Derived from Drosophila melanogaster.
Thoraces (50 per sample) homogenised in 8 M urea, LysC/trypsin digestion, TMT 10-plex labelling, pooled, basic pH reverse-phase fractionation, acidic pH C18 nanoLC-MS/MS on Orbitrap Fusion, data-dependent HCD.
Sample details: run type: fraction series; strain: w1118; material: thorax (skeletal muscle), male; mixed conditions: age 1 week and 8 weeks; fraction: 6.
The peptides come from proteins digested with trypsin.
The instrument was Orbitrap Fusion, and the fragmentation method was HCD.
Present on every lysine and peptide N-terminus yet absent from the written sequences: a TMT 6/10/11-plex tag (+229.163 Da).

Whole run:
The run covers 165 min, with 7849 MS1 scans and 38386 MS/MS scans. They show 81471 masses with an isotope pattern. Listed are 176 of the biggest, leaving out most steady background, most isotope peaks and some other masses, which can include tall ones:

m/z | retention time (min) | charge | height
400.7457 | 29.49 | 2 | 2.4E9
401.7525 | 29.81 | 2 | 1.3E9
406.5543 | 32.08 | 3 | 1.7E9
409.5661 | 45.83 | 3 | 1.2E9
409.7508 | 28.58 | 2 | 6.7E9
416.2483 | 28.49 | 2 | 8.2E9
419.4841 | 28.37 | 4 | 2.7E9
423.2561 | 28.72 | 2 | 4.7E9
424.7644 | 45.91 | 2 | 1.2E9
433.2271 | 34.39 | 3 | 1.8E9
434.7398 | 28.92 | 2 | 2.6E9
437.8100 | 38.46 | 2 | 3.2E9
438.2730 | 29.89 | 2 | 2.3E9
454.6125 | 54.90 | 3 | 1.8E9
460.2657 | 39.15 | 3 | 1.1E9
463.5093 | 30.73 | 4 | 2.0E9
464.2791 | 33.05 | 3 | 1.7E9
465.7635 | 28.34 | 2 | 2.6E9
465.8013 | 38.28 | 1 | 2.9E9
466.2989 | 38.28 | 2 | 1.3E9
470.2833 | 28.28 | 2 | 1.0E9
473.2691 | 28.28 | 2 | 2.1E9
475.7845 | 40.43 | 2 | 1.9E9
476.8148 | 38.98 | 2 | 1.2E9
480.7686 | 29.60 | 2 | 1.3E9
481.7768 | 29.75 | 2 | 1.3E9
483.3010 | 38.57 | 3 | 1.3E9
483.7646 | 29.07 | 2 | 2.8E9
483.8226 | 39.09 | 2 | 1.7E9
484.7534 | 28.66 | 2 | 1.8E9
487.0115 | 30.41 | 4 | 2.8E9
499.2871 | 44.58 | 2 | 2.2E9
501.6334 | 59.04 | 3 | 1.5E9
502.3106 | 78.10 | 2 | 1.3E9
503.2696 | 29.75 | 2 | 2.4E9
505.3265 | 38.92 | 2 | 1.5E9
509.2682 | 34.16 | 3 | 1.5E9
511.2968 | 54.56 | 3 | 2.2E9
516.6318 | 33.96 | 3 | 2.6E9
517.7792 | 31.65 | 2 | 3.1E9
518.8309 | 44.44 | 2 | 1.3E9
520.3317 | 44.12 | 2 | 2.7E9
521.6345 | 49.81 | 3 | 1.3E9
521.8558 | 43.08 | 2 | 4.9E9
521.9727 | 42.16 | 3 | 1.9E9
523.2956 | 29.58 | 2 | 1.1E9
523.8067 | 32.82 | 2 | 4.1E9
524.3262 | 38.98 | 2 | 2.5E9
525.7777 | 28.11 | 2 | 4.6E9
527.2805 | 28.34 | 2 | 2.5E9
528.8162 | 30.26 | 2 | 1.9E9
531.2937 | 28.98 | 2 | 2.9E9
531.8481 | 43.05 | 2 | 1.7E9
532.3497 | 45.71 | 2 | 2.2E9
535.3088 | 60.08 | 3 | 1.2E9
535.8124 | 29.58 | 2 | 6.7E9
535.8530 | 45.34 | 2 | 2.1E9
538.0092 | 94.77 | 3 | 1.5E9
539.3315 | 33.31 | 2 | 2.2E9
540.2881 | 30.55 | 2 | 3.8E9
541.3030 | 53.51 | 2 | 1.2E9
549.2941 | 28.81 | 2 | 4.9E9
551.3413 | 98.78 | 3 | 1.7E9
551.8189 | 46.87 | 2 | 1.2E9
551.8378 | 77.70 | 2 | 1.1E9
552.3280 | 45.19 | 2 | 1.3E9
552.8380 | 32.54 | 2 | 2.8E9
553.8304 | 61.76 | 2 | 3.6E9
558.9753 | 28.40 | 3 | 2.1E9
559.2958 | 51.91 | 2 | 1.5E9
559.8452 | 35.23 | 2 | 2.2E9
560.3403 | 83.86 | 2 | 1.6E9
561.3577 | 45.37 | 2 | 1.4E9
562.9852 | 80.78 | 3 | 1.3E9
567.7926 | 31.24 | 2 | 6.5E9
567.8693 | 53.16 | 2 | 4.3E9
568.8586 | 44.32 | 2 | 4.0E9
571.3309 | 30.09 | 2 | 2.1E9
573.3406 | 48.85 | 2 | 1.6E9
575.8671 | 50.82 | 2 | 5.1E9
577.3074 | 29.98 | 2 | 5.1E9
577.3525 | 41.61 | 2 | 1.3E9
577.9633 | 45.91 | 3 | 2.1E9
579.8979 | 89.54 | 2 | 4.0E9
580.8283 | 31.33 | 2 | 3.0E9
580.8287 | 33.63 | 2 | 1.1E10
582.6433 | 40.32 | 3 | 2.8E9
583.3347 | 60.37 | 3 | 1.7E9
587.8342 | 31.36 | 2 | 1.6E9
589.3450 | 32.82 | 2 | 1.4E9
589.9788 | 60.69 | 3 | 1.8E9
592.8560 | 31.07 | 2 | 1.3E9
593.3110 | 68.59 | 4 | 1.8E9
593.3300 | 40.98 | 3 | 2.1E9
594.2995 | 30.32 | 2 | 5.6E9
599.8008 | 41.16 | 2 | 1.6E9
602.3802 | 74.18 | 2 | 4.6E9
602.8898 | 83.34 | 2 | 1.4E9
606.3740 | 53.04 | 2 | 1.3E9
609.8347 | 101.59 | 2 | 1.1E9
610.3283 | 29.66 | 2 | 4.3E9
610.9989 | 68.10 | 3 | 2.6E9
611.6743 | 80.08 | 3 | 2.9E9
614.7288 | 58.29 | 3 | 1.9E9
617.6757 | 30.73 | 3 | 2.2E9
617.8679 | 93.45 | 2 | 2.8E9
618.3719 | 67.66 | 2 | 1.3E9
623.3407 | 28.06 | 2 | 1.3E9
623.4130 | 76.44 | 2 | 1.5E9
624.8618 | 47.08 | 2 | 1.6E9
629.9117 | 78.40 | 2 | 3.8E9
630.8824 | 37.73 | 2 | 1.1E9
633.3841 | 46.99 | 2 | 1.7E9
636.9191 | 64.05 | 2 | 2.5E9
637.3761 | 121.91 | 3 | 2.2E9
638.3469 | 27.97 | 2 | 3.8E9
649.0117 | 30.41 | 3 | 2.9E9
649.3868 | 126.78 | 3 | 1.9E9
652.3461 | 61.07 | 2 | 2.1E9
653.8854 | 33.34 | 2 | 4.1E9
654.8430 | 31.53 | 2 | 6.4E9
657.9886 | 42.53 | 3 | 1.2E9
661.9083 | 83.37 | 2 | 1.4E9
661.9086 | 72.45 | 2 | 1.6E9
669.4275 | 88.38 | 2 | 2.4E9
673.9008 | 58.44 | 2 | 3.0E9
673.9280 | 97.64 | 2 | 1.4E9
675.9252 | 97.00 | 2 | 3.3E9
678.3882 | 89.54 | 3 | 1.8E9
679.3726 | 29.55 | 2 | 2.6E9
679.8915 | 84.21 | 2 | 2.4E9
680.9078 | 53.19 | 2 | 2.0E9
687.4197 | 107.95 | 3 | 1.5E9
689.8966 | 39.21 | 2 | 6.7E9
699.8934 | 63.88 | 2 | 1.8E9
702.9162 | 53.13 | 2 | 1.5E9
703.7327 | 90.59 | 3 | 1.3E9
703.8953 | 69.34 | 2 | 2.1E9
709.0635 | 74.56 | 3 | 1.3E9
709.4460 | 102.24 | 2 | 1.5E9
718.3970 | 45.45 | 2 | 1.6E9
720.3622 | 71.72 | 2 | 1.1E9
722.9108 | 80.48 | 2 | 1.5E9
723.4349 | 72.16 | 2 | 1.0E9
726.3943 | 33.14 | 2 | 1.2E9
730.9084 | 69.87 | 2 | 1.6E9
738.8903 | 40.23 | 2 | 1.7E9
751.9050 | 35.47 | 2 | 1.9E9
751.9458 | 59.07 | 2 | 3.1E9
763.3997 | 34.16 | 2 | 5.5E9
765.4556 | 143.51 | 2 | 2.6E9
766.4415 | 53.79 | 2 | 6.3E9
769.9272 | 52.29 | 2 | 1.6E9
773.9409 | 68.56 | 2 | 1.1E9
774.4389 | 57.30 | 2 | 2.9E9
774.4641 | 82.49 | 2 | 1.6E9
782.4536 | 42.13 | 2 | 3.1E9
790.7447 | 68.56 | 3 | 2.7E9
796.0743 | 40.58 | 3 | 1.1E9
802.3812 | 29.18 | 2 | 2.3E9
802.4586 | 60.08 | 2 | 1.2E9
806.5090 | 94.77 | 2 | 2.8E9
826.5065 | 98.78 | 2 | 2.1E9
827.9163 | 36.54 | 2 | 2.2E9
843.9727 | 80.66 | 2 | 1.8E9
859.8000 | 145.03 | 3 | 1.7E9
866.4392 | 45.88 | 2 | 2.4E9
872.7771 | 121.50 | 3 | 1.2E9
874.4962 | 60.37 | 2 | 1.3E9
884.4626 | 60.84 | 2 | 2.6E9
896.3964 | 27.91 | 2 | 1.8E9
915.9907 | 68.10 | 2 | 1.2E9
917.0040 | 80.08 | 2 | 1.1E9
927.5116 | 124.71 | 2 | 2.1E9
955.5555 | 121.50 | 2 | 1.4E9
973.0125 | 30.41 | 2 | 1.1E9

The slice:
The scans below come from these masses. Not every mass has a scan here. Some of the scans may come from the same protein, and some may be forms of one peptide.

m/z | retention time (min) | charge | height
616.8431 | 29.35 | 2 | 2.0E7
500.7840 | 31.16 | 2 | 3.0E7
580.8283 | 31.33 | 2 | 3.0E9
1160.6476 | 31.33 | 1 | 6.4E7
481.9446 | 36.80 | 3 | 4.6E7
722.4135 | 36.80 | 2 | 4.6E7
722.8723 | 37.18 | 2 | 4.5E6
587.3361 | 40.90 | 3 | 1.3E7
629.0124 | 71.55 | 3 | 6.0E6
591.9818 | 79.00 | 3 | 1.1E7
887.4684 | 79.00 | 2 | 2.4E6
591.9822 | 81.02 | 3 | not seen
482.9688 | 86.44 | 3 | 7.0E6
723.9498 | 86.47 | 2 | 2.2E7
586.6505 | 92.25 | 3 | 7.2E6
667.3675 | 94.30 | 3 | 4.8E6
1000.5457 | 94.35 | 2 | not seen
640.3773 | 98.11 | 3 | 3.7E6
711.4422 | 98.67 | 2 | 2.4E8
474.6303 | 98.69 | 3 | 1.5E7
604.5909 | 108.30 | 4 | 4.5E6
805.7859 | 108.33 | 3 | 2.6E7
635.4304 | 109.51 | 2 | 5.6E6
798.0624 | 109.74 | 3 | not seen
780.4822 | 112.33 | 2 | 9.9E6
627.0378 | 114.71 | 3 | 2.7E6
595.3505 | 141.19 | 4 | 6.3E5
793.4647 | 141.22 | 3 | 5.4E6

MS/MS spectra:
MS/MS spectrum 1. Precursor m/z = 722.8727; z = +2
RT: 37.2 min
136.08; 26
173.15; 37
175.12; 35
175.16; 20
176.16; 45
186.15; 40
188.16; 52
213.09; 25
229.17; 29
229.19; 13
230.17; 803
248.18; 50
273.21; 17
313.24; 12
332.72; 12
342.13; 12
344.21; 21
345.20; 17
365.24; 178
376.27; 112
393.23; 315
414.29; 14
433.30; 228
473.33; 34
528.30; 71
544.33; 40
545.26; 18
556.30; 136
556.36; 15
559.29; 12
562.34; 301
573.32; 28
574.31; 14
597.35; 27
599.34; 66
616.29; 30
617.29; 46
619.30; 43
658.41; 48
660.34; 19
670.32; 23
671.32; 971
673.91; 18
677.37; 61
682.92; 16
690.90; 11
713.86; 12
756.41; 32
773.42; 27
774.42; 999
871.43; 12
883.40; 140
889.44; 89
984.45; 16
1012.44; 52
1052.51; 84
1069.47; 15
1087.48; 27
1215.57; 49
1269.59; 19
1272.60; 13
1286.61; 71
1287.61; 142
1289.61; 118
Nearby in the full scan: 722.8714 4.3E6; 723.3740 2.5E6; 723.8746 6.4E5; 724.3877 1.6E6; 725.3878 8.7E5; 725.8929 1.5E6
Peptide matches:
* YYDPDEGK (secure)
Assignments: immonium Y at 136.08, internal DP at 213.09, tag ion at 230.17, internal PDE at 342.13, a1 at 365.24, y1 at 376.27, b1 at 393.23, y2 at 433.30, a2 at 528.30, y3-H2O at 544.33, b2 at 556.30, y3 at 562.34, y4-NH3 at 660.34, b3 at 671.32, y4 at 677.37, prec-H2O(2+) at 713.86, y5-H2O at 756.41, y5 at 774.42, y6-H2O at 871.43, b5 at 883.40, y6 at 889.44, a6 at 984.45, b6 at 1012.44, y7 at 1052.51, b7 at 1069.47

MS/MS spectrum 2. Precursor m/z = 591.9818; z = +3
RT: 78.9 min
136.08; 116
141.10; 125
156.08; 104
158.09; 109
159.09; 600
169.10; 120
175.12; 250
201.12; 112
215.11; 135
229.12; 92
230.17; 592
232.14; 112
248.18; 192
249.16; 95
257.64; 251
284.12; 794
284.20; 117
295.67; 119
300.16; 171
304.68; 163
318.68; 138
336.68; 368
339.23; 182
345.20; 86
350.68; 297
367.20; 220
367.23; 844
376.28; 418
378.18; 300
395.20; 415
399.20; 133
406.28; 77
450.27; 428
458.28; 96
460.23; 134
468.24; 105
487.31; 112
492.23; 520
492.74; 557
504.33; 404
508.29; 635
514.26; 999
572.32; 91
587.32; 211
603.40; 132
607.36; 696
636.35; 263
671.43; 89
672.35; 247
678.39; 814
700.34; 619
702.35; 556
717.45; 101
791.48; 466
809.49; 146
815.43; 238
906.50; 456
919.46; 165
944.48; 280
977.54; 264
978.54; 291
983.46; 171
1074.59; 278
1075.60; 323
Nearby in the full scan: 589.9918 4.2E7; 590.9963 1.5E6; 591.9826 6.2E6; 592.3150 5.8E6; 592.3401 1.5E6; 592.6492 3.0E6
Peptide matches:
* HM[+15.9949]WPADLAVIYGR (secure)
Assignments: immonium Y at 136.08, internal PA-CO at 141.10, y1-NH3 at 158.09, immonium W at 159.09, internal PA at 169.10, y1 at 175.12, internal DL-CO at 201.12, y2-NH3 at 215.11, internal DL at 229.12, tag ion at 230.17, y2 at 232.14, b2(2+) at 257.64, internal PAD at 284.12, internal LAV at 284.20, internal ADL at 300.16, a1 at 339.23, b3(2+) at 350.68, b1 at 367.23, y3-NH3 at 378.18, y3 at 395.20, b4(2+) at 399.20, b2-CH4SO at 450.27, internal PADLA at 468.24, b6(2+) at 492.23, b6(2+) 13C at 492.74, y4 at 508.29, b2 at 514.26, y5 at 607.36, b3-CH4SO at 636.35, a3 at 672.35, y6 at 678.39, b3 at 700.34, y7 at 791.48, y8 at 906.50, b6-CH4SO at 919.46, y9 at 977.54, y9 13C at 978.54, b6 at 983.46, y10 at 1074.59, y10 13C at 1075.60

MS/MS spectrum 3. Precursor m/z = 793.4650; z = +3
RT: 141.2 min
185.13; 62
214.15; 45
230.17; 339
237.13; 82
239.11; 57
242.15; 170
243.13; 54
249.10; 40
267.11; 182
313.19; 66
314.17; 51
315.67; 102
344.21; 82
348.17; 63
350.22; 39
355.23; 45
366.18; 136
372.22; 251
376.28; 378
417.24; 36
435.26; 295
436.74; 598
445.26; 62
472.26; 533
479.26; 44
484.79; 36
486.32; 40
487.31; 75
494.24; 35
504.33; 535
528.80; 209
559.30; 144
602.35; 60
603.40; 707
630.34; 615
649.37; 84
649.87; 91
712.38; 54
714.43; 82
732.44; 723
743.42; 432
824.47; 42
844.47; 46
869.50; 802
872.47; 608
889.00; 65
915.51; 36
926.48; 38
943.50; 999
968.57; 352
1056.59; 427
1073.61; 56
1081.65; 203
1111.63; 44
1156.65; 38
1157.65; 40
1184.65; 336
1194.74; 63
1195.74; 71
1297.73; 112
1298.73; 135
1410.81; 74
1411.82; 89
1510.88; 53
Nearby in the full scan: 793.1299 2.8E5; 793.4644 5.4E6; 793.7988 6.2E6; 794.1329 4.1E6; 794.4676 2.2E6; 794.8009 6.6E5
Peptide matches:
* NTNALEALQILVHEVQK (secure)
Assignments: internal AL at 185.13, internal LQ-CO at 214.15, tag ion at 230.17, internal VH at 237.13, internal HE-CO at 239.11, internal LQ at 242.15, internal LE at 243.13, internal HE-H2O at 249.10, internal HE at 267.11, internal ALQ at 313.19, internal ALE at 314.17, b1 at 344.21, internal VHE-H2O at 348.17, internal LVH at 350.22, internal LQI at 355.23, internal VHE at 366.18, y1 at 376.28, y5(2+) at 435.26, b2 at 445.26, internal LVHE at 479.26, y6(2+) at 484.79, y2-H2O at 486.32, y2-NH3 at 487.31, internal HEVQ at 494.24, y2 at 504.33, b3 at 559.30, a4 at 602.35, y3 at 603.40, b4 at 630.34, y4-H2O at 714.43, y4 at 732.44, b5 at 743.42, a6 at 844.47, y5 at 869.50, b6 at 872.47, a7 at 915.51, b7-NH3 at 926.48, b7 at 943.50, y6 at 968.57, b8 at 1056.59, y7 at 1081.65, a9 at 1156.65, a9 13C at 1157.65, b9 at 1184.65, y8 at 1194.74, y8 13C at 1195.74, b10 at 1297.73, b10 13C at 1298.73, b11 at 1410.81, b11 13C at 1411.82

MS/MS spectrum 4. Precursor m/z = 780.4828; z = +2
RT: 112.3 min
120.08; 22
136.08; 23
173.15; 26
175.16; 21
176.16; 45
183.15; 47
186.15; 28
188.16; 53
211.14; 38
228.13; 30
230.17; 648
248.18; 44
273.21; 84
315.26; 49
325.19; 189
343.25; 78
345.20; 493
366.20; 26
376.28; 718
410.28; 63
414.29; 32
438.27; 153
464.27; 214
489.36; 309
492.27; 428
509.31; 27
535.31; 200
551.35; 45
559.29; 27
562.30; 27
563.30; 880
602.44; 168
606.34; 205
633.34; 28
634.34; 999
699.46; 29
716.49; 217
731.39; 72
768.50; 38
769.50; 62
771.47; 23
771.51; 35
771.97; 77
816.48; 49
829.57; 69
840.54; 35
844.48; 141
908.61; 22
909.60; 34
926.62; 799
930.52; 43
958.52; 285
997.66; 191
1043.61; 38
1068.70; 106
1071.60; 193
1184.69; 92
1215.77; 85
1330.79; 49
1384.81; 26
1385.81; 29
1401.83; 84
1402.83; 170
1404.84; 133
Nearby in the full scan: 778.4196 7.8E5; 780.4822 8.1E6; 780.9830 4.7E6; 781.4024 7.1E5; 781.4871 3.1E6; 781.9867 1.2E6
Peptide matches:
* DFAAPLNLIK (secure)
Assignments: immonium F at 120.08, internal PL-CO at 183.15, internal PL at 211.14, internal LN at 228.13, tag ion at 230.17, internal PLN at 325.19, b1 at 345.20, y1 at 376.28, internal PLNL at 438.27, a2 at 464.27, y2 at 489.36, b2 at 492.27, a3 at 535.31, internal PLNLI at 551.35, b3 at 563.30, y3 at 602.44, a4 at 606.34, b4 at 634.34, y4-NH3 at 699.46, y4 at 716.49, b5 at 731.39, prec-H2O(2+) at 771.47, prec-NH3(2+) at 771.97, a6 at 816.48, y5 at 829.57, b6 at 844.48, y6-NH3 at 909.60, y6 at 926.62, a7 at 930.52, b7 at 958.52, y7 at 997.66, a8 at 1043.61, y8 at 1068.70, b8 at 1071.60, b9 at 1184.69, y9 at 1215.77

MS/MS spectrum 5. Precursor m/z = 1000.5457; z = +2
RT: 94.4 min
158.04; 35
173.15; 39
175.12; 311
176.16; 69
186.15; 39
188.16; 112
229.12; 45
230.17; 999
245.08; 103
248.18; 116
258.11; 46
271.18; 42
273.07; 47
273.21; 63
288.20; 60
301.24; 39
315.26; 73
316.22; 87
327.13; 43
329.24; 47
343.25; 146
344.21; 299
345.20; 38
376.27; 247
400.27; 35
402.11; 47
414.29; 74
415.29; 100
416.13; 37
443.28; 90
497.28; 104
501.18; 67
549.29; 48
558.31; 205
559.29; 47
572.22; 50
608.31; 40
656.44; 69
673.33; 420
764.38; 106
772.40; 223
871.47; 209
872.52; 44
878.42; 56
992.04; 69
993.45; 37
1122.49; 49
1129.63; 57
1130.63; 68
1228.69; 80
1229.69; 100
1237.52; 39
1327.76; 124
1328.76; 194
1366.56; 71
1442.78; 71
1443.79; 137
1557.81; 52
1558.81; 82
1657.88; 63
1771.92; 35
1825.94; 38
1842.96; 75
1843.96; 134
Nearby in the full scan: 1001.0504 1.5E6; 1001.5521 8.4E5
Peptide matches:
* NVDDVVEQSEVVAVLR (secure)
Assignments: y1 at 175.12, tag ion at 230.17, y2-NH3 at 271.18, y2 at 288.20, a1 at 316.22, b1 at 344.21, a2 at 415.29, b2 at 443.28, b3 at 558.31, y6 at 656.44, b4 at 673.33, b5 at 772.40, b6 at 871.47, y8 at 872.52, prec-NH3(2+) at 992.04, y11 at 1228.69, y11 13C at 1229.69, y12 at 1327.76, y12 13C at 1328.76, y13 at 1442.78, y14 at 1557.81, y14 13C at 1558.81

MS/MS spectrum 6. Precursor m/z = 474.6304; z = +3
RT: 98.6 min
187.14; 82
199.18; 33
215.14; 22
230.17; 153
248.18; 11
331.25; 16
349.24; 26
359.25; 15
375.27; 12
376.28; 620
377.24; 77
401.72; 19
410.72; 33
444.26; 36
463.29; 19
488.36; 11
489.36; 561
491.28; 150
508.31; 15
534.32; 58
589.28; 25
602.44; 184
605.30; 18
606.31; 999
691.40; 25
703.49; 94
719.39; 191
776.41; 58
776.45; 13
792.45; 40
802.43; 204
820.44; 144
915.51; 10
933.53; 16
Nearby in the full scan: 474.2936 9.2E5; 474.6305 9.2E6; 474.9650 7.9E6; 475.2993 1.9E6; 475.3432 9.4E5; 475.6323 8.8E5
Peptide matches:
* FNDLTLIK (secure)
Assignments: internal LT-CO at 187.14, internal LT at 215.14, tag ion at 230.17, a1 at 349.24, y1-NH3 at 359.25, y1 at 376.28, b1 at 377.24, a2 at 463.29, y2 at 489.36, b2 at 491.28, b3-NH3 at 589.28, y3 at 602.44, b3 at 606.31, a4 at 691.40, y4 at 703.49, b4 at 719.39, a5 at 792.45, b5-H2O at 802.43, b5 at 820.44, b6-H2O at 915.51, b6 at 933.53

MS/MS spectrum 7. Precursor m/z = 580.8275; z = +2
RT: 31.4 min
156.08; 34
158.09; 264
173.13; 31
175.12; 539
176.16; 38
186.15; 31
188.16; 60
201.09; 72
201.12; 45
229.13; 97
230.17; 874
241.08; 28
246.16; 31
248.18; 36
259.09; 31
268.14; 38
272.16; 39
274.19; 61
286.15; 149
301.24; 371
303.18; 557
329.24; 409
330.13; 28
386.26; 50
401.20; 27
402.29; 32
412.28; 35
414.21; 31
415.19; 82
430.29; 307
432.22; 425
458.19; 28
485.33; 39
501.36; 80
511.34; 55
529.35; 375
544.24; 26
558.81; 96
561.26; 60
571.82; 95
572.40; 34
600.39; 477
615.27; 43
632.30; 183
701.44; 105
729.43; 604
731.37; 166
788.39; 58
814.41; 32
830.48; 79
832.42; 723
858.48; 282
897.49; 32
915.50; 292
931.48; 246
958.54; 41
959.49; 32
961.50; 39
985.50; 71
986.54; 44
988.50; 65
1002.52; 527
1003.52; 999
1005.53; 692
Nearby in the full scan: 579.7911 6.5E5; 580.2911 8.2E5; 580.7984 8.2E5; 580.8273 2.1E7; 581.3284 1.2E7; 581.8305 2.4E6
Peptide matches:
* VTVAEEGAR (secure)
Assignments: y1-NH3 at 158.09, internal TV-CO at 173.13, y1 at 175.12, internal AE at 201.09, internal TV at 201.12, y2-NH3 at 229.13, tag ion at 230.17, internal EE-H2O at 241.08, y2 at 246.16, internal EE at 259.09, internal TVA at 272.16, y3-NH3 at 286.15, a1 at 301.24, y3 at 303.18, b1 at 329.24, internal AEE at 330.13, internal TVAE at 401.20, a2 at 402.29, b2-H2O at 412.28, y4-H2O at 414.21, y4-NH3 at 415.19, b2 at 430.29, y4 at 432.22, a3 at 501.36, b3-H2O at 511.34, b3 at 529.35, y5-NH3 at 544.24, y5 at 561.26, prec-H2O(2+) at 571.82, a4 at 572.40, b4 at 600.39, y6-NH3 at 615.27, y6 at 632.30, a5 at 701.44, b5 at 729.43, y7 at 731.37, y8-H2O at 814.41, a6 at 830.48, y8 at 832.42, b6 at 858.48, b7-H2O at 897.49, b7 at 915.50, a8 at 958.54, b8 at 986.54

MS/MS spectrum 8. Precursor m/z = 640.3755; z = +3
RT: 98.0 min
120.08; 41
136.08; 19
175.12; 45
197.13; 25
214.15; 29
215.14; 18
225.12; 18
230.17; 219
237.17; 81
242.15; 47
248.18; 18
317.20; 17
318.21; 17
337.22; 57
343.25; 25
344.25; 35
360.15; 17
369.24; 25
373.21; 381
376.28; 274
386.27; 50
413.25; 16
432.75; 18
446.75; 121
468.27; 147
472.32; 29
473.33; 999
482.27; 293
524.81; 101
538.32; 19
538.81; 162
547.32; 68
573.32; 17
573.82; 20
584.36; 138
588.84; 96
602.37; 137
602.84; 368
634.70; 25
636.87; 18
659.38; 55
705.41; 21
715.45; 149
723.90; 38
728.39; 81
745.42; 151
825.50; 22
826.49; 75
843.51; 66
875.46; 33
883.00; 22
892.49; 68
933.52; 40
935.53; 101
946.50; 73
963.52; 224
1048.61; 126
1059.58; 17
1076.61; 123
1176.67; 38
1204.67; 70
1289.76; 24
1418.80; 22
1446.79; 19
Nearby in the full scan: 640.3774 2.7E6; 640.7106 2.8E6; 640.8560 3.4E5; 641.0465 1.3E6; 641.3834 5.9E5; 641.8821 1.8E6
Peptide matches:
* RPFDFAIQLEPK (secure)
Assignments: immonium F at 120.08, internal IQ-CO at 214.15, tag ion at 230.17, y2(2+) at 237.17, internal IQ at 242.15, internal PFD at 360.15, b4(2+) at 373.21, y1 at 376.28, b1 at 386.27, y5-H2O(2+) at 413.25, b5(2+) at 446.75, y2 at 473.33, b6(2+) at 482.27, b7(2+) at 538.81, y3-H2O at 584.36, y3 at 602.37, b8(2+) at 602.84, prec-NH3(3+) at 634.70, b9(2+) at 659.38, y4 at 715.45, b10(2+) at 723.90, b4-NH3 at 728.39, b4 at 745.42, y5-H2O at 825.50, y5-NH3 at 826.49, y5 at 843.51, b5-NH3 at 875.46, b5 at 892.49, a6 at 935.53, b6-NH3 at 946.50, b6 at 963.52, a7 at 1048.61, b7-NH3 at 1059.58, b7 at 1076.61, a8 at 1176.67, b8 at 1204.67, y10-H2O at 1418.80, b10 at 1446.79

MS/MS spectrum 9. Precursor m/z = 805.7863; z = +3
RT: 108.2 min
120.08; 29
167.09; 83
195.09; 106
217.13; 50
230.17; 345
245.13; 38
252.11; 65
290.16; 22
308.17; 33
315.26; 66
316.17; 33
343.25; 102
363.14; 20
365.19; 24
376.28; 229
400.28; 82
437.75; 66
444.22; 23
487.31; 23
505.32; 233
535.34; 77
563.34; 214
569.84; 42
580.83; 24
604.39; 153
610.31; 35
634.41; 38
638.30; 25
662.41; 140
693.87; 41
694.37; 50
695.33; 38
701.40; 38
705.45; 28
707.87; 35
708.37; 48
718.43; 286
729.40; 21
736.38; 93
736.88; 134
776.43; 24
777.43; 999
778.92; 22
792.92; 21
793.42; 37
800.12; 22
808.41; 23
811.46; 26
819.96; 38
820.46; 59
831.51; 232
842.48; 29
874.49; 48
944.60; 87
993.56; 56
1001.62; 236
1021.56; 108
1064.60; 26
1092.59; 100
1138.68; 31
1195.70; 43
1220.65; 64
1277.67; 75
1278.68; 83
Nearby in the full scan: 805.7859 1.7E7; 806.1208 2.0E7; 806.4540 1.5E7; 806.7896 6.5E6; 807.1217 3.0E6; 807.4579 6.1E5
Peptide matches:
* LGYVDPFAQGHGLLNVEK (secure)
Assignments: immonium F at 120.08, internal GH-CO at 167.09, internal GH at 195.09, internal PF-CO at 217.13, tag ion at 230.17, internal PF at 245.13, internal GHG at 252.11, internal HGL at 308.17, a1 at 315.26, internal PFA at 316.17, b1 at 343.25, internal GHGL at 365.19, y1 at 376.28, b2 at 400.28, internal PFAQ at 444.22, y2-H2O at 487.31, y2 at 505.32, a3 at 535.34, b3 at 563.34, y8(2+) at 569.84, y3 at 604.39, a4 at 634.41, internal PFAQGH at 638.30, b4 at 662.41, y4-NH3 at 701.40, b11(2+) at 707.87, b11(2+) 13C at 708.37, y4 at 718.43, b12(2+) at 736.38, b12(2+) 13C at 736.88, b5 at 777.43, b13(2+) at 792.92, b13(2+) 13C at 793.42, prec-NH3(3+) at 800.12, y13-NH3(2+) at 811.46, y13(2+) at 819.96, y13(2+) 13C at 820.46, y5 at 831.51, b6 at 874.49, y6 at 944.60, a7 at 993.56, y7 at 1001.62, b7 at 1021.56, a8 at 1064.60, b8 at 1092.59, y8 at 1138.68, y9 at 1195.70, b9 at 1220.65, b10 at 1277.67, b10 13C at 1278.68

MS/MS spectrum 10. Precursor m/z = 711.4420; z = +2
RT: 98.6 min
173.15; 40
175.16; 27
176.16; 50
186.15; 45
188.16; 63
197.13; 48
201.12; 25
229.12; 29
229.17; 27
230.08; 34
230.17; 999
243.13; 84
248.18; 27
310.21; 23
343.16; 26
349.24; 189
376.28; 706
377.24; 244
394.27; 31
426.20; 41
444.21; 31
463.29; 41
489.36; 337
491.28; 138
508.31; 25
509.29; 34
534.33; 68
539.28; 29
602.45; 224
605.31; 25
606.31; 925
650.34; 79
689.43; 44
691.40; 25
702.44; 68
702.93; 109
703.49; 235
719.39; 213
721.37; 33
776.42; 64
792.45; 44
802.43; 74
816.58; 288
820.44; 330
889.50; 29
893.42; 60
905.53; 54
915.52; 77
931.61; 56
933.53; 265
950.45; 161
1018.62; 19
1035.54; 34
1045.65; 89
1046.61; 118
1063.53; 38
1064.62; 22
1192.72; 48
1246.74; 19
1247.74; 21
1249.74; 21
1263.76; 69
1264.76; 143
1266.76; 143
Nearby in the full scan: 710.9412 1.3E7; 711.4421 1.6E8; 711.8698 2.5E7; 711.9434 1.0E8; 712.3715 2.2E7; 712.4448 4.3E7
Same neutral mass as scan 6, in a different charge state and at about the same time. Recurring here: scan 6's b3, b4, b5, b6, y1, y2, y3 and y4.
Peptide matches:
* FNDLTLIK (secure)
Assignments: internal DL-CO at 201.12, internal DL at 229.12, internal ND at 230.08, tag ion at 230.17, internal NDL at 343.16, a1 at 349.24, y1 at 376.28, b1 at 377.24, internal NDLT at 444.21, a2 at 463.29, y2 at 489.36, b2 at 491.28, y3 at 602.45, b3 at 606.31, a4 at 691.40, prec-H2O(2+) at 702.44, prec-NH3(2+) at 702.93, y4 at 703.49, b4 at 719.39, a5 at 792.45, b5-H2O at 802.43, y5 at 816.58, b5 at 820.44, a6 at 905.53, b6-H2O at 915.52, y6 at 931.61, b6 at 933.53, a7 at 1018.62, y7 at 1045.65, b7 at 1046.61

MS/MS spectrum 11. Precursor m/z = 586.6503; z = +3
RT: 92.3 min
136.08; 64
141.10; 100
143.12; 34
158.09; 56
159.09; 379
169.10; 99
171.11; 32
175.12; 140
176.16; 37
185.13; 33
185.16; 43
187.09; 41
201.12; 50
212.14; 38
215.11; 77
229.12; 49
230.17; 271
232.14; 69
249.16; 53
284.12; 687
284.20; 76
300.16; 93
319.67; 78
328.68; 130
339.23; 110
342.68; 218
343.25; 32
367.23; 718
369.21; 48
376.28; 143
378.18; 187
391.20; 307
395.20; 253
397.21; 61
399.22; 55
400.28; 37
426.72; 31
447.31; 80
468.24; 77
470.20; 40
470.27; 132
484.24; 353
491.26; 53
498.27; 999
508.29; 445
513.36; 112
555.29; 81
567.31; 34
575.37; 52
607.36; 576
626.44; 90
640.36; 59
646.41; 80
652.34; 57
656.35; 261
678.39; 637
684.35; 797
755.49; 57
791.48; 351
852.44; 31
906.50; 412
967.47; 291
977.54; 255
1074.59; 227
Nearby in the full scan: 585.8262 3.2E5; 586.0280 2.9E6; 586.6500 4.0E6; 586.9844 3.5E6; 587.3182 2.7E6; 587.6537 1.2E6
Compared with scan 2, this peptide measures about 15.99 Da lighter. Shared peaks include scan 2's y3, y4, y5, y6, y7, y8, y9 and y10. Shifted by that mass, divided by the ion's charge: that scan's b2 to 498.27, b3 to 684.35, b3(2+) to 342.68, b4(2+) to 391.20, b6 to 967.47.
Peptide matches:
* HMWPADLAVIYGR (secure)
Assignments: immonium Y at 136.08, internal PA-CO at 141.10, internal AV-CO at 143.12, y1-NH3 at 158.09, immonium W at 159.09, internal PA at 169.10, internal AV at 171.11, y1 at 175.12, internal LA at 185.13, internal DL-CO at 201.12, y2-NH3 at 215.11, internal DL at 229.12, tag ion at 230.17, y2 at 232.14, internal PAD at 284.12, internal LAV at 284.20, internal ADL at 300.16, a1 at 339.23, b3(2+) at 342.68, b1 at 367.23, y3-NH3 at 378.18, b4(2+) at 391.20, y3 at 395.20, internal PADL at 397.21, internal DLAV at 399.22, b5(2+) at 426.72, internal PADLA at 468.24, internal WPAD at 470.20, a2 at 470.27, b6(2+) at 484.24, y4-NH3 at 491.26, b2 at 498.27, y4 at 508.29, internal PADLAV at 567.31, y5 at 607.36, a3 at 656.35, y6 at 678.39, b3 at 684.35, y7 at 791.48, b5 at 852.44, y8 at 906.50, b6 at 967.47, y9 at 977.54, y10 at 1074.59
Probable co-eluting peptide: VALLENQLAQAK (3+), giving y1 at 376.28, b2 at 400.28, y2 at 447.31, b3 at 513.36, y3 at 575.37, b4 at 626.44, y4 at 646.41, b5 at 755.49

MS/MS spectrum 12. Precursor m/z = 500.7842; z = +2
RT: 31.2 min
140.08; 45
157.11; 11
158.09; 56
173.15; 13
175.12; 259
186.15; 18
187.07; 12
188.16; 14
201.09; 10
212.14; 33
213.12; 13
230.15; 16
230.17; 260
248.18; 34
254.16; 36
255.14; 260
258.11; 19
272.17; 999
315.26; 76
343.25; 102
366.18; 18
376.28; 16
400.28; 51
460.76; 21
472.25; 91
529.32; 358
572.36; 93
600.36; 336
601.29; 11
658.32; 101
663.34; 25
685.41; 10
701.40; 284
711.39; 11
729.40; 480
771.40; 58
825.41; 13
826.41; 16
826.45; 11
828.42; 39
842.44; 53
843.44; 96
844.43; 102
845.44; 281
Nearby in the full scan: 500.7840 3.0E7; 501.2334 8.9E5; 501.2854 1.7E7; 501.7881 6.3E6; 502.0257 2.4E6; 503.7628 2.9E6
Peptide matches:
* LGEAEPR (secure)
Assignments: y1-H2O at 157.11, y1-NH3 at 158.09, y1 at 175.12, internal GE at 187.07, internal EA at 201.09, tag ion at 230.17, y2-H2O at 254.16, y2-NH3 at 255.14, internal GEA at 258.11, y2 at 272.17, a1 at 315.26, b1 at 343.25, b2 at 400.28, y4 at 472.25, b3 at 529.32, a4 at 572.36, b4 at 600.36, y5 at 601.29, y6 at 658.32, a5 at 701.40, b5-H2O at 711.39, b5 at 729.40, b6 at 826.45

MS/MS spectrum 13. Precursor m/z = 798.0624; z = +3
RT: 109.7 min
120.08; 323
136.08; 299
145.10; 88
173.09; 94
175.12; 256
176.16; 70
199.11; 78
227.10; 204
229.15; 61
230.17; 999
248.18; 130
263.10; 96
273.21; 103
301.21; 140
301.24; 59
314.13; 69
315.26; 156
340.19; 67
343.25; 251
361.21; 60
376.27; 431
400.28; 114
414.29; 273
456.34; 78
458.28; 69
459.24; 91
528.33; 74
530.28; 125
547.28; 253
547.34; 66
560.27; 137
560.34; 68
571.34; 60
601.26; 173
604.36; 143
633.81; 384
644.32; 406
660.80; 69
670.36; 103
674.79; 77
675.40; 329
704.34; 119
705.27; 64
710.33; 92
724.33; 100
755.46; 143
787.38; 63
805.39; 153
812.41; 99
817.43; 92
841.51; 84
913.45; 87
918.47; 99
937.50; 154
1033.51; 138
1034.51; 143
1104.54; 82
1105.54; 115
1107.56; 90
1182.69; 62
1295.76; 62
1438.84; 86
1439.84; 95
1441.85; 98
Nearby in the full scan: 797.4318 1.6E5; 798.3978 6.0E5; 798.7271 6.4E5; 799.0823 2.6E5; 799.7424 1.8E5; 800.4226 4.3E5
Peptide matches:
* GIFGAFDSTYASEFSALHSR (secure)
Assignments: immonium F at 120.08, immonium Y at 136.08, y1 at 175.12, tag ion at 230.17, b2 at 400.28, b3 at 547.34, b4 at 604.36, y6 at 670.36, b5 at 675.40, y7 at 817.43, b7 at 937.50, y9 at 1033.51, y9 13C at 1034.51, y10 at 1104.54, b9-H2O at 1107.56

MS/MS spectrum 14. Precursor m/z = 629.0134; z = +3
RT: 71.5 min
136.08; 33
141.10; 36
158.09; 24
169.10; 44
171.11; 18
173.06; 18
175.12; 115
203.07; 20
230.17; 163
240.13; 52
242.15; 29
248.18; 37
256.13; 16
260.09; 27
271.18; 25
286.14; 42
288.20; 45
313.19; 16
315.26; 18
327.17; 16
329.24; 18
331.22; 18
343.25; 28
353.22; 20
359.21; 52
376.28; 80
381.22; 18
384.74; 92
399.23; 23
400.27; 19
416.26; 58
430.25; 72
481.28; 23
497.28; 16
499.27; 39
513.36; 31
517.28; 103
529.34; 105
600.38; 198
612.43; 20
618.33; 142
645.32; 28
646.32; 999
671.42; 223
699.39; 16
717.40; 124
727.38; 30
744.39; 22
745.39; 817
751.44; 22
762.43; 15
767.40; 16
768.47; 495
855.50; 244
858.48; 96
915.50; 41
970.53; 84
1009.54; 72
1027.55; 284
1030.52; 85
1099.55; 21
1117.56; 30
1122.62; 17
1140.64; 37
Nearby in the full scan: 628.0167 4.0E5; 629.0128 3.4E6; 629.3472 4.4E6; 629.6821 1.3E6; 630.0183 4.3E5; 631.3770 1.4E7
Peptide matches:
* EASEVIGDSPAALQLR (secure)
Assignments: internal PA-CO at 141.10, y1-NH3 at 158.09, internal PA at 169.10, internal IG at 171.11, internal GD at 173.06, y1 at 175.12, internal DS at 203.07, tag ion at 230.17, internal PAA at 240.13, internal LQ at 242.15, internal SPA at 256.13, internal GDS at 260.09, y2-NH3 at 271.18, internal IGD at 286.14, y2 at 288.20, internal ALQ at 313.19, internal SPAA at 327.17, a1 at 331.22, internal PAAL at 353.22, b1 at 359.21, y7(2+) at 384.74, y3-NH3 at 399.23, y3 at 416.26, b2 at 430.25, internal PAALQ at 481.28, b3-H2O at 499.27, b3 at 517.28, y4 at 529.34, y5 at 600.38, a4 at 618.33, b4 at 646.32, y6 at 671.42, a5 at 717.40, b5-H2O at 727.38, b5 at 745.39, y7-NH3 at 751.44, y7 at 768.47, y8 at 855.50, b6 at 858.48, b7 at 915.50, y9 at 970.53, y10-H2O at 1009.54, y10 at 1027.55, b8 at 1030.52, b9-H2O at 1099.55, b9 at 1117.56, y11-H2O at 1122.62, y11 at 1140.64

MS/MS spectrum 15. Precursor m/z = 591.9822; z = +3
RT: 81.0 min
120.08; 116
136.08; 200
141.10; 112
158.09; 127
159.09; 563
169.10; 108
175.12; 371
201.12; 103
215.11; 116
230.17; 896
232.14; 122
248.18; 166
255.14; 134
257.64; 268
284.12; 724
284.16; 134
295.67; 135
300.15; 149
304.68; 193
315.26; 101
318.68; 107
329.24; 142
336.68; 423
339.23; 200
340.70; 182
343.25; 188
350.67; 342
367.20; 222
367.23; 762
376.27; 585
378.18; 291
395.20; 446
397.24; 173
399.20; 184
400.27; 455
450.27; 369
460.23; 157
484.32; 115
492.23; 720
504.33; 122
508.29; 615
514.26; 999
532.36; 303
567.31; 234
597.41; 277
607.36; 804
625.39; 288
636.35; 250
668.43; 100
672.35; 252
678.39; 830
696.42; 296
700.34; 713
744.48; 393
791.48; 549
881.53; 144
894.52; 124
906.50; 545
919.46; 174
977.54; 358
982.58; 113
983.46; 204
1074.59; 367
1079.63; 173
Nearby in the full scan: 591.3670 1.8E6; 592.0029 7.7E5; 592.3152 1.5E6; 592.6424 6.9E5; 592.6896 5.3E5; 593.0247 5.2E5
Same precursor as scan 2, but 2 min later. Shared peaks include that scan's y3, y4, y5, y6, y7, y8, y9 and y10.
Peptide matches:
* HM[+15.9949]WPADLAVIYGR (secure)
Assignments: immonium Y at 136.08, internal PA-CO at 141.10, y1-NH3 at 158.09, immonium W at 159.09, internal PA at 169.10, y1 at 175.12, y2-NH3 at 215.11, tag ion at 230.17, y2 at 232.14, b2(2+) at 257.64, internal PAD at 284.12, internal ADL at 300.15, a1 at 339.23, b3(2+) at 350.67, b1 at 367.23, y3-NH3 at 378.18, y3 at 395.20, b4(2+) at 399.20, b2-CH4SO at 450.27, b6(2+) at 492.23, y4 at 508.29, b2 at 514.26, internal PADLAV at 567.31, y5 at 607.36, b3-CH4SO at 636.35, a3 at 672.35, y6 at 678.39, b3 at 700.34, y7 at 791.48, y8 at 906.50, b6-CH4SO at 919.46, y9 at 977.54, b6 at 983.46, y10 at 1074.59

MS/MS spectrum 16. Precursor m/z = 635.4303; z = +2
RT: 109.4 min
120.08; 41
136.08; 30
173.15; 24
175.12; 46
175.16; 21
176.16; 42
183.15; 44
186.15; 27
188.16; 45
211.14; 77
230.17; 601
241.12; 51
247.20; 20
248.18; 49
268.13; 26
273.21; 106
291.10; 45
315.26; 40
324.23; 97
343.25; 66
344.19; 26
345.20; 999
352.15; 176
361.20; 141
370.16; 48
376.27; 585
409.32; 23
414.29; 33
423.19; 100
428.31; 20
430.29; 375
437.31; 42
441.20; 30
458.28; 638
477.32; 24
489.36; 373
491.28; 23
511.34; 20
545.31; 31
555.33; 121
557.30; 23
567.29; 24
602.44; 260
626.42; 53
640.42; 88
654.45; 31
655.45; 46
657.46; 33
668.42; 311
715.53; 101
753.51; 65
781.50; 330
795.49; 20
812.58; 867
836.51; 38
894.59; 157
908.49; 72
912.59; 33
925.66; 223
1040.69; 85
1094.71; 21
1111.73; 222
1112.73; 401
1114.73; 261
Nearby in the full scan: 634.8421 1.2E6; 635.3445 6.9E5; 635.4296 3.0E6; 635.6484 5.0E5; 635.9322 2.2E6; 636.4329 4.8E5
Peptide matches:
* DLPLLLK (secure)
Assignments: internal LP-CO at 183.15, internal LP at 211.14, tag ion at 230.17, internal LPL at 324.23, b1 at 345.20, y1 at 376.27, a2 at 430.29, internal LPLL at 437.31, b2 at 458.28, y2 at 489.36, b3 at 555.33, y3 at 602.44, prec-H2O(2+) at 626.42, a4 at 640.42, b4 at 668.42, y4 at 715.53, a5 at 753.51, b5 at 781.50, y5 at 812.58, b6 at 894.59, y6 at 925.66

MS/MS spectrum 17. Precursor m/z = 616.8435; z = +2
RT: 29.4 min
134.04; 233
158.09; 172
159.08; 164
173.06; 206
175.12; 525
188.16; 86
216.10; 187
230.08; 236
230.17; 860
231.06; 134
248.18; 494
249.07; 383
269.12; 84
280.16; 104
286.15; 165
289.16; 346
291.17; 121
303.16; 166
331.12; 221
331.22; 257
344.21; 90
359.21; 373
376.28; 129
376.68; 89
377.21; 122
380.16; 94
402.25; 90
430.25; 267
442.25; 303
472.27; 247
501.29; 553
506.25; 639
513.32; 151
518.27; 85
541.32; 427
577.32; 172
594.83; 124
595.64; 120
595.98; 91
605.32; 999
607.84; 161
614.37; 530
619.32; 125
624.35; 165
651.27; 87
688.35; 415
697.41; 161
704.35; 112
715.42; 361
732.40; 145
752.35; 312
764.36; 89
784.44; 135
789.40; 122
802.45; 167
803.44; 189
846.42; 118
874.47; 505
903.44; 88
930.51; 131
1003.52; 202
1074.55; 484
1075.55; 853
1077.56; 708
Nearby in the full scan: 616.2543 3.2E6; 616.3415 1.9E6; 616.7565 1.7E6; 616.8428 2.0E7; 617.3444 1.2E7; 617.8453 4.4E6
Peptide matches:
* EAALTSQQR (secure)
Assignments: y1-NH3 at 158.09, y1 at 175.12, tag ion at 230.17, y2-NH3 at 286.15, a1 at 331.22, b1 at 359.21, a2 at 402.25, b2 at 430.25, b3 at 501.29, y4 at 518.27, prec-H2O(2+) at 607.84, b4 at 614.37, y5 at 619.32, b5-H2O at 697.41, b5 at 715.42, y6 at 732.40, b6-H2O at 784.44, b6 at 802.45, y7 at 803.44, y8 at 874.47, b7 at 930.51

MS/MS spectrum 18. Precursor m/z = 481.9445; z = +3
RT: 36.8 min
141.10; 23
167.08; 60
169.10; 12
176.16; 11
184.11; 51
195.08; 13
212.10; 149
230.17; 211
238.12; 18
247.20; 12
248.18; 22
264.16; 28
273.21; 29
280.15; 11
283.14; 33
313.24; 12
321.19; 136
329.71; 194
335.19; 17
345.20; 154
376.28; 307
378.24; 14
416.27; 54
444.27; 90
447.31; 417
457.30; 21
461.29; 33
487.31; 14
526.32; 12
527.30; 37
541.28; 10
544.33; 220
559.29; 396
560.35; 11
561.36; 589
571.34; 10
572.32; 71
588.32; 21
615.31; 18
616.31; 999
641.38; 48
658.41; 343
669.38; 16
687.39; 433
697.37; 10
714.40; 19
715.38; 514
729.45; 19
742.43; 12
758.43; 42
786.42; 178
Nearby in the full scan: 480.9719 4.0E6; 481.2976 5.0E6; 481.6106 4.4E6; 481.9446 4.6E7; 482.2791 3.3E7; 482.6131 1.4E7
Peptide matches:
* DVDGVAPNAK (secure)
Assignments: internal AP-CO at 141.10, internal AP at 169.10, internal PN-CO at 184.11, internal PN at 212.10, tag ion at 230.17, internal APN at 283.14, y4-NH3(2+) at 321.19, y4(2+) at 329.71, b1 at 345.20, y1 at 376.28, a2 at 416.27, b2 at 444.27, y2 at 447.31, b3-H2O at 541.28, y3-NH3 at 544.33, b3 at 559.29, y3 at 561.36, a4 at 588.32, b4 at 616.31, y4-NH3 at 641.38, y4 at 658.41, a5 at 687.39, b5-H2O at 697.37, b5 at 715.38, y5 at 729.45, a6 at 758.43, b6 at 786.42

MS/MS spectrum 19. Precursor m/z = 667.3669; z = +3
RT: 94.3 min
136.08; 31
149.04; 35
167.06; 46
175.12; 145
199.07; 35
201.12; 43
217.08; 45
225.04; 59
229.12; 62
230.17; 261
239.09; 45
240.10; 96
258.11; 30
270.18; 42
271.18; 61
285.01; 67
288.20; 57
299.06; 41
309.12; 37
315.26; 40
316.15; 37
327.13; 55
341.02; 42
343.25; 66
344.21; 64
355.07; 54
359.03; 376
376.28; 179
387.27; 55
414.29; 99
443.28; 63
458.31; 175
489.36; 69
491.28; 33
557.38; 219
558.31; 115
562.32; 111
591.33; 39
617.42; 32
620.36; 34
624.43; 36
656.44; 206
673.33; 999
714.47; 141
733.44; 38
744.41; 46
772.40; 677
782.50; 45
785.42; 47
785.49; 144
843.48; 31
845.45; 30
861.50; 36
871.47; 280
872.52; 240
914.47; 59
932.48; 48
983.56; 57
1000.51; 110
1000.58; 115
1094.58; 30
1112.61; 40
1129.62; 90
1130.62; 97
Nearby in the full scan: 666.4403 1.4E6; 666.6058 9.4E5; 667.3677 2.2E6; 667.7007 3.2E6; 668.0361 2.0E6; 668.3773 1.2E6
The same neutral mass as scan 5, in a different charge state and at about the same time. Shared peaks include that scan's b3, b4, b5, b6, y1, y2, y6 and y8.
Peptide matches:
* NVDDVVEQSEVVAVLR (secure)
Assignments: y1 at 175.12, internal SE-H2O at 199.07, internal VE-CO at 201.12, internal SE at 217.08, internal VE at 229.12, tag ion at 230.17, internal EQ-H2O at 240.10, internal EQ at 258.11, internal VVA at 270.18, y2-NH3 at 271.18, y2 at 288.20, internal SEV at 316.15, b1 at 344.21, y3 at 387.27, b2 at 443.28, y4 at 458.31, y5 at 557.38, b3 at 558.31, y6 at 656.44, b4 at 673.33, a5 at 744.41, b5 at 772.40, y7 at 785.49, a6 at 843.48, b6 at 871.47, y8 at 872.52, y9-NH3 at 983.56, b7 at 1000.51, y9 at 1000.58, y10 at 1129.62, y10 13C at 1130.62

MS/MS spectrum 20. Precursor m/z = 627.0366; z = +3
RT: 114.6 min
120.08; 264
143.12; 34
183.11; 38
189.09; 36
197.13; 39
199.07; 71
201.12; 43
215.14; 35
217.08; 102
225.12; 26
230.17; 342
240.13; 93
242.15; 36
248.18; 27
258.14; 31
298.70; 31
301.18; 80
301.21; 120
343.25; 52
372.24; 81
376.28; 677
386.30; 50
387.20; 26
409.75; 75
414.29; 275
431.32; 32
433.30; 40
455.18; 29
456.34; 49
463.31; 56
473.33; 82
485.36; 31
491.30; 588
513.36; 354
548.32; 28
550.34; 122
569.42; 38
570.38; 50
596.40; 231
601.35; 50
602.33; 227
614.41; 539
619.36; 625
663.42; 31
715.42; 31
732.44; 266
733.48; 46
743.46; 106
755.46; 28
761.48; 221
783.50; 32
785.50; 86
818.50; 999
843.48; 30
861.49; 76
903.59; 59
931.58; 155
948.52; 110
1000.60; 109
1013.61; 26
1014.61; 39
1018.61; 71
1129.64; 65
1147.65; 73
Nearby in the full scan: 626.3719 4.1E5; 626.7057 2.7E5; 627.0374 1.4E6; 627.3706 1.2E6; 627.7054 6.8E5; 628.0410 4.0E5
Peptide matches:
* AIVTFGLSELQDK (secure)
Assignments: immonium F at 120.08, internal VT-H2O at 183.11, internal SE-CO at 189.09, internal SE-H2O at 199.07, internal VT at 201.12, internal SE at 217.08, tag ion at 230.17, internal GLS-H2O at 240.13, internal LQ at 242.15, internal GLS at 258.14, y3-H2O(2+) at 301.18, b1 at 301.21, y1 at 376.28, a2 at 386.30, b2 at 414.29, a3 at 485.36, y2 at 491.30, b3 at 513.36, b4-H2O at 596.40, y3-H2O at 601.35, y3-NH3 at 602.33, b4 at 614.41, y3 at 619.36, y4-NH3 at 715.42, y4 at 732.44, a5 at 733.48, b5-H2O at 743.46, b5 at 761.48, b6 at 818.50, y5-H2O at 843.48, y5 at 861.49, a7 at 903.59, b7 at 931.58, y6 at 948.52, b8-H2O at 1000.60, b8 at 1018.61, b9-H2O at 1129.64, b9 at 1147.65
Probable co-eluting peptide: LLLTDLDNSLSSK (3+), giving b2 at 456.34, y2 at 463.31, y3 at 550.34, b3 at 569.42, y4 at 663.42, b5 at 785.50, b7 at 1013.61

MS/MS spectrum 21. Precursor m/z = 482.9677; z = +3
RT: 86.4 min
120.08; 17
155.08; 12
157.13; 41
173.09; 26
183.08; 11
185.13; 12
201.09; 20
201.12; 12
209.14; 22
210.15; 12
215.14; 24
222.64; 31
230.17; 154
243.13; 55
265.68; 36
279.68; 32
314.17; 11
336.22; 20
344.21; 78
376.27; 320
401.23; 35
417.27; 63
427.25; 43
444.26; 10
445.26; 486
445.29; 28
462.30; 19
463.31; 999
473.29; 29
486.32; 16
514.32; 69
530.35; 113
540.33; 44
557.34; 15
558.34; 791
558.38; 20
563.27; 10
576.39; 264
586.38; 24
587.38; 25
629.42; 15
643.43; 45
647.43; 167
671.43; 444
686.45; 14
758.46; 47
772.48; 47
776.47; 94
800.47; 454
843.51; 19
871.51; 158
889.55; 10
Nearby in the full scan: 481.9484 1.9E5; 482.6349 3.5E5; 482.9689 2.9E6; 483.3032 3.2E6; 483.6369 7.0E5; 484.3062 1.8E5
Peptide matches:
* NTLIEALSK (secure)
Assignments: internal AL-CO at 157.13, internal EA-CO at 173.09, internal EA-H2O at 183.08, internal AL at 185.13, internal EA at 201.09, internal LS at 201.12, internal TL at 215.14, tag ion at 230.17, internal IE at 243.13, internal IEA at 314.17, b1 at 344.21, y1 at 376.27, a2 at 417.27, b2-H2O at 427.25, b2 at 445.26, y2-H2O at 445.29, y2 at 463.31, a3 at 530.35, b3-H2O at 540.33, b3 at 558.34, y3-H2O at 558.38, y3 at 576.39, y4-H2O at 629.42, a4 at 643.43, y4 at 647.43, b4 at 671.43, y5-H2O at 758.46, a5 at 772.48, y5 at 776.47, b5 at 800.47, a6 at 843.51, b6 at 871.51, y6 at 889.55

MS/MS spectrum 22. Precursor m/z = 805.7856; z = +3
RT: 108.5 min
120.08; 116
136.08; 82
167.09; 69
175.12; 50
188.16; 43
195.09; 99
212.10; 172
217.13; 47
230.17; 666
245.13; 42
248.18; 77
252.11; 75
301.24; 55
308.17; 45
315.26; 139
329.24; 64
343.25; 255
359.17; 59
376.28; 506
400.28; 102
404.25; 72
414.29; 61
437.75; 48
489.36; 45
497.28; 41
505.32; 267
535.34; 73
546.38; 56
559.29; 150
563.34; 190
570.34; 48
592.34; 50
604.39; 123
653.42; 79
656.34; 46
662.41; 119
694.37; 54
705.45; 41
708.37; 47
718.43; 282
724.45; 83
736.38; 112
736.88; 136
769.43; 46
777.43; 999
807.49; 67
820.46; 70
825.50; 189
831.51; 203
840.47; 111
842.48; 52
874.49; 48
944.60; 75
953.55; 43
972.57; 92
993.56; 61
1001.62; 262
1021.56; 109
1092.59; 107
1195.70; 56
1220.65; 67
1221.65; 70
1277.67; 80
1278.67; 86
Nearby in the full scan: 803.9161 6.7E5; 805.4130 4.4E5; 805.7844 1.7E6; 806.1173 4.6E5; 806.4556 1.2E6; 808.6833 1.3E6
Same precursor as scan 9 and at about the same time. Recurring here: scan 9's y1, y2, y3, y4, y5, y6, y7 and y9.
Peptide matches:
* LGYVDPFAQGHGLLNVEK (secure)
Assignments: immonium F at 120.08, immonium Y at 136.08, internal GH-CO at 167.09, internal GH at 195.09, internal PF-CO at 217.13, tag ion at 230.17, internal PF at 245.13, internal GHG at 252.11, internal HGL at 308.17, a1 at 315.26, b1 at 343.25, y1 at 376.28, b2 at 400.28, y2 at 505.32, a3 at 535.34, b3 at 563.34, y3 at 604.39, b4 at 662.41, y4 at 718.43, b12(2+) at 736.38, b12(2+) 13C at 736.88, b5 at 777.43, y5 at 831.51, b14-H2O(2+) at 840.47, b6 at 874.49, y6 at 944.60, a7 at 993.56, y7 at 1001.62, b7 at 1021.56, b8 at 1092.59, y9 at 1195.70, b9 at 1220.65, b9 13C at 1221.65, b10 at 1277.67, b10 13C at 1278.67

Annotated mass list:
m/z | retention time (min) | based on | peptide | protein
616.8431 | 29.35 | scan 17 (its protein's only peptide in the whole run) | EAALTSQQR | Hip14 (rests on one peptide)
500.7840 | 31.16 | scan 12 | LGEAEPR | mRpL44
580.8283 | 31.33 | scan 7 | VTVAEEGAR | Mpcp2
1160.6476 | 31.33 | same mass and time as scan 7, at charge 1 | VTVAEEGAR | Mpcp2
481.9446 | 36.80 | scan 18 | DVDGVAPNAK | TppII
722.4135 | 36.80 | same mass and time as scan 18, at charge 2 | DVDGVAPNAK | TppII
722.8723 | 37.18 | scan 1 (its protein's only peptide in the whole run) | YYDPDEGK | Uncharacterized protein, isoform A (Q9VRW2) (rests on one peptide)
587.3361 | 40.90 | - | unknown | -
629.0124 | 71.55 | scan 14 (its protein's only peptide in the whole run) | EASEVIGDSPAALQLR | CG42540 (rests on one peptide)
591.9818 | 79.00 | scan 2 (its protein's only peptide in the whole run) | HM[+15.9949]WPADLAVIYGR | Amy-d (or a close relative) (rests on one peptide)
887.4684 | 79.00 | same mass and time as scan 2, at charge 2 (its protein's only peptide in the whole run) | HM[+15.9949]WPADLAVIYGR | Amy-d (or a close relative) (rests on one peptide)
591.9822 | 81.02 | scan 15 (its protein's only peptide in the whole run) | HM[+15.9949]WPADLAVIYGR | Amy-d (or a close relative) (rests on one peptide)
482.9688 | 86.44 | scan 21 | NTLIEALSK | TppII
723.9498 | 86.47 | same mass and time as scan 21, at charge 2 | NTLIEALSK | TppII
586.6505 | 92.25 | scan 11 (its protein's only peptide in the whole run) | HMWPADLAVIYGR | Amy-d (or a close relative) (rests on one peptide)
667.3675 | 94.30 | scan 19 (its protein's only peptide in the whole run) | NVDDVVEQSEVVAVLR | Rfc37 (rests on one peptide)
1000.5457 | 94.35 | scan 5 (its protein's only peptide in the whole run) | NVDDVVEQSEVVAVLR | Rfc37 (rests on one peptide)
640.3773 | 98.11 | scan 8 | RPFDFAIQLEPK | mRpL44
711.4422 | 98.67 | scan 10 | FNDLTLIK | BolA-like protein DDB_G0274169 (Q9VC53)
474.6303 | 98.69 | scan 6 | FNDLTLIK | BolA-like protein DDB_G0274169 (Q9VC53)
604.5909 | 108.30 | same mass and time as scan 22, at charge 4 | LGYVDPFAQGHGLLNVEK | TppII
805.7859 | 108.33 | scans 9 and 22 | LGYVDPFAQGHGLLNVEK | TppII
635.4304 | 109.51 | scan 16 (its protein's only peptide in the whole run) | DLPLLLK | IP13792p (Q9I7I6) (rests on one peptide)
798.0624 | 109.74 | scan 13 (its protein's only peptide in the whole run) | GIFGAFDSTYASEFSALHSR | LD24381p1 (N0A2N3) (rests on one peptide)
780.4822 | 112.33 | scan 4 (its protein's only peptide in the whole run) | DFAAPLNLIK | park (rests on one peptide)
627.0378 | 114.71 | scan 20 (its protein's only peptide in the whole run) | AIVTFGLSELQDK | CysRS-m (rests on one peptide)
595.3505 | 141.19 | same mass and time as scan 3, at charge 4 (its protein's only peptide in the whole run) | NTNALEALQILVHEVQK | IP21465p (B3DNJ3) (rests on one peptide)
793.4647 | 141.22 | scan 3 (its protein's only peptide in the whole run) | NTNALEALQILVHEVQK | IP21465p (B3DNJ3) (rests on one peptide)

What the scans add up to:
- Scans 8 and 12: 2 peptides of Large ribosomal subunit protein mL44 (mRpL44, Q7K141). These scans cover residues 256-262 and 318-329 of its 334 residues.
- Scans 9, 18, 21 and 22: 3 peptides of Tripeptidyl-peptidase 2 (TppII, Q9V6K1). These scans cover residues 375-384, 589-606 and 1325-1333 of its 1441 residues.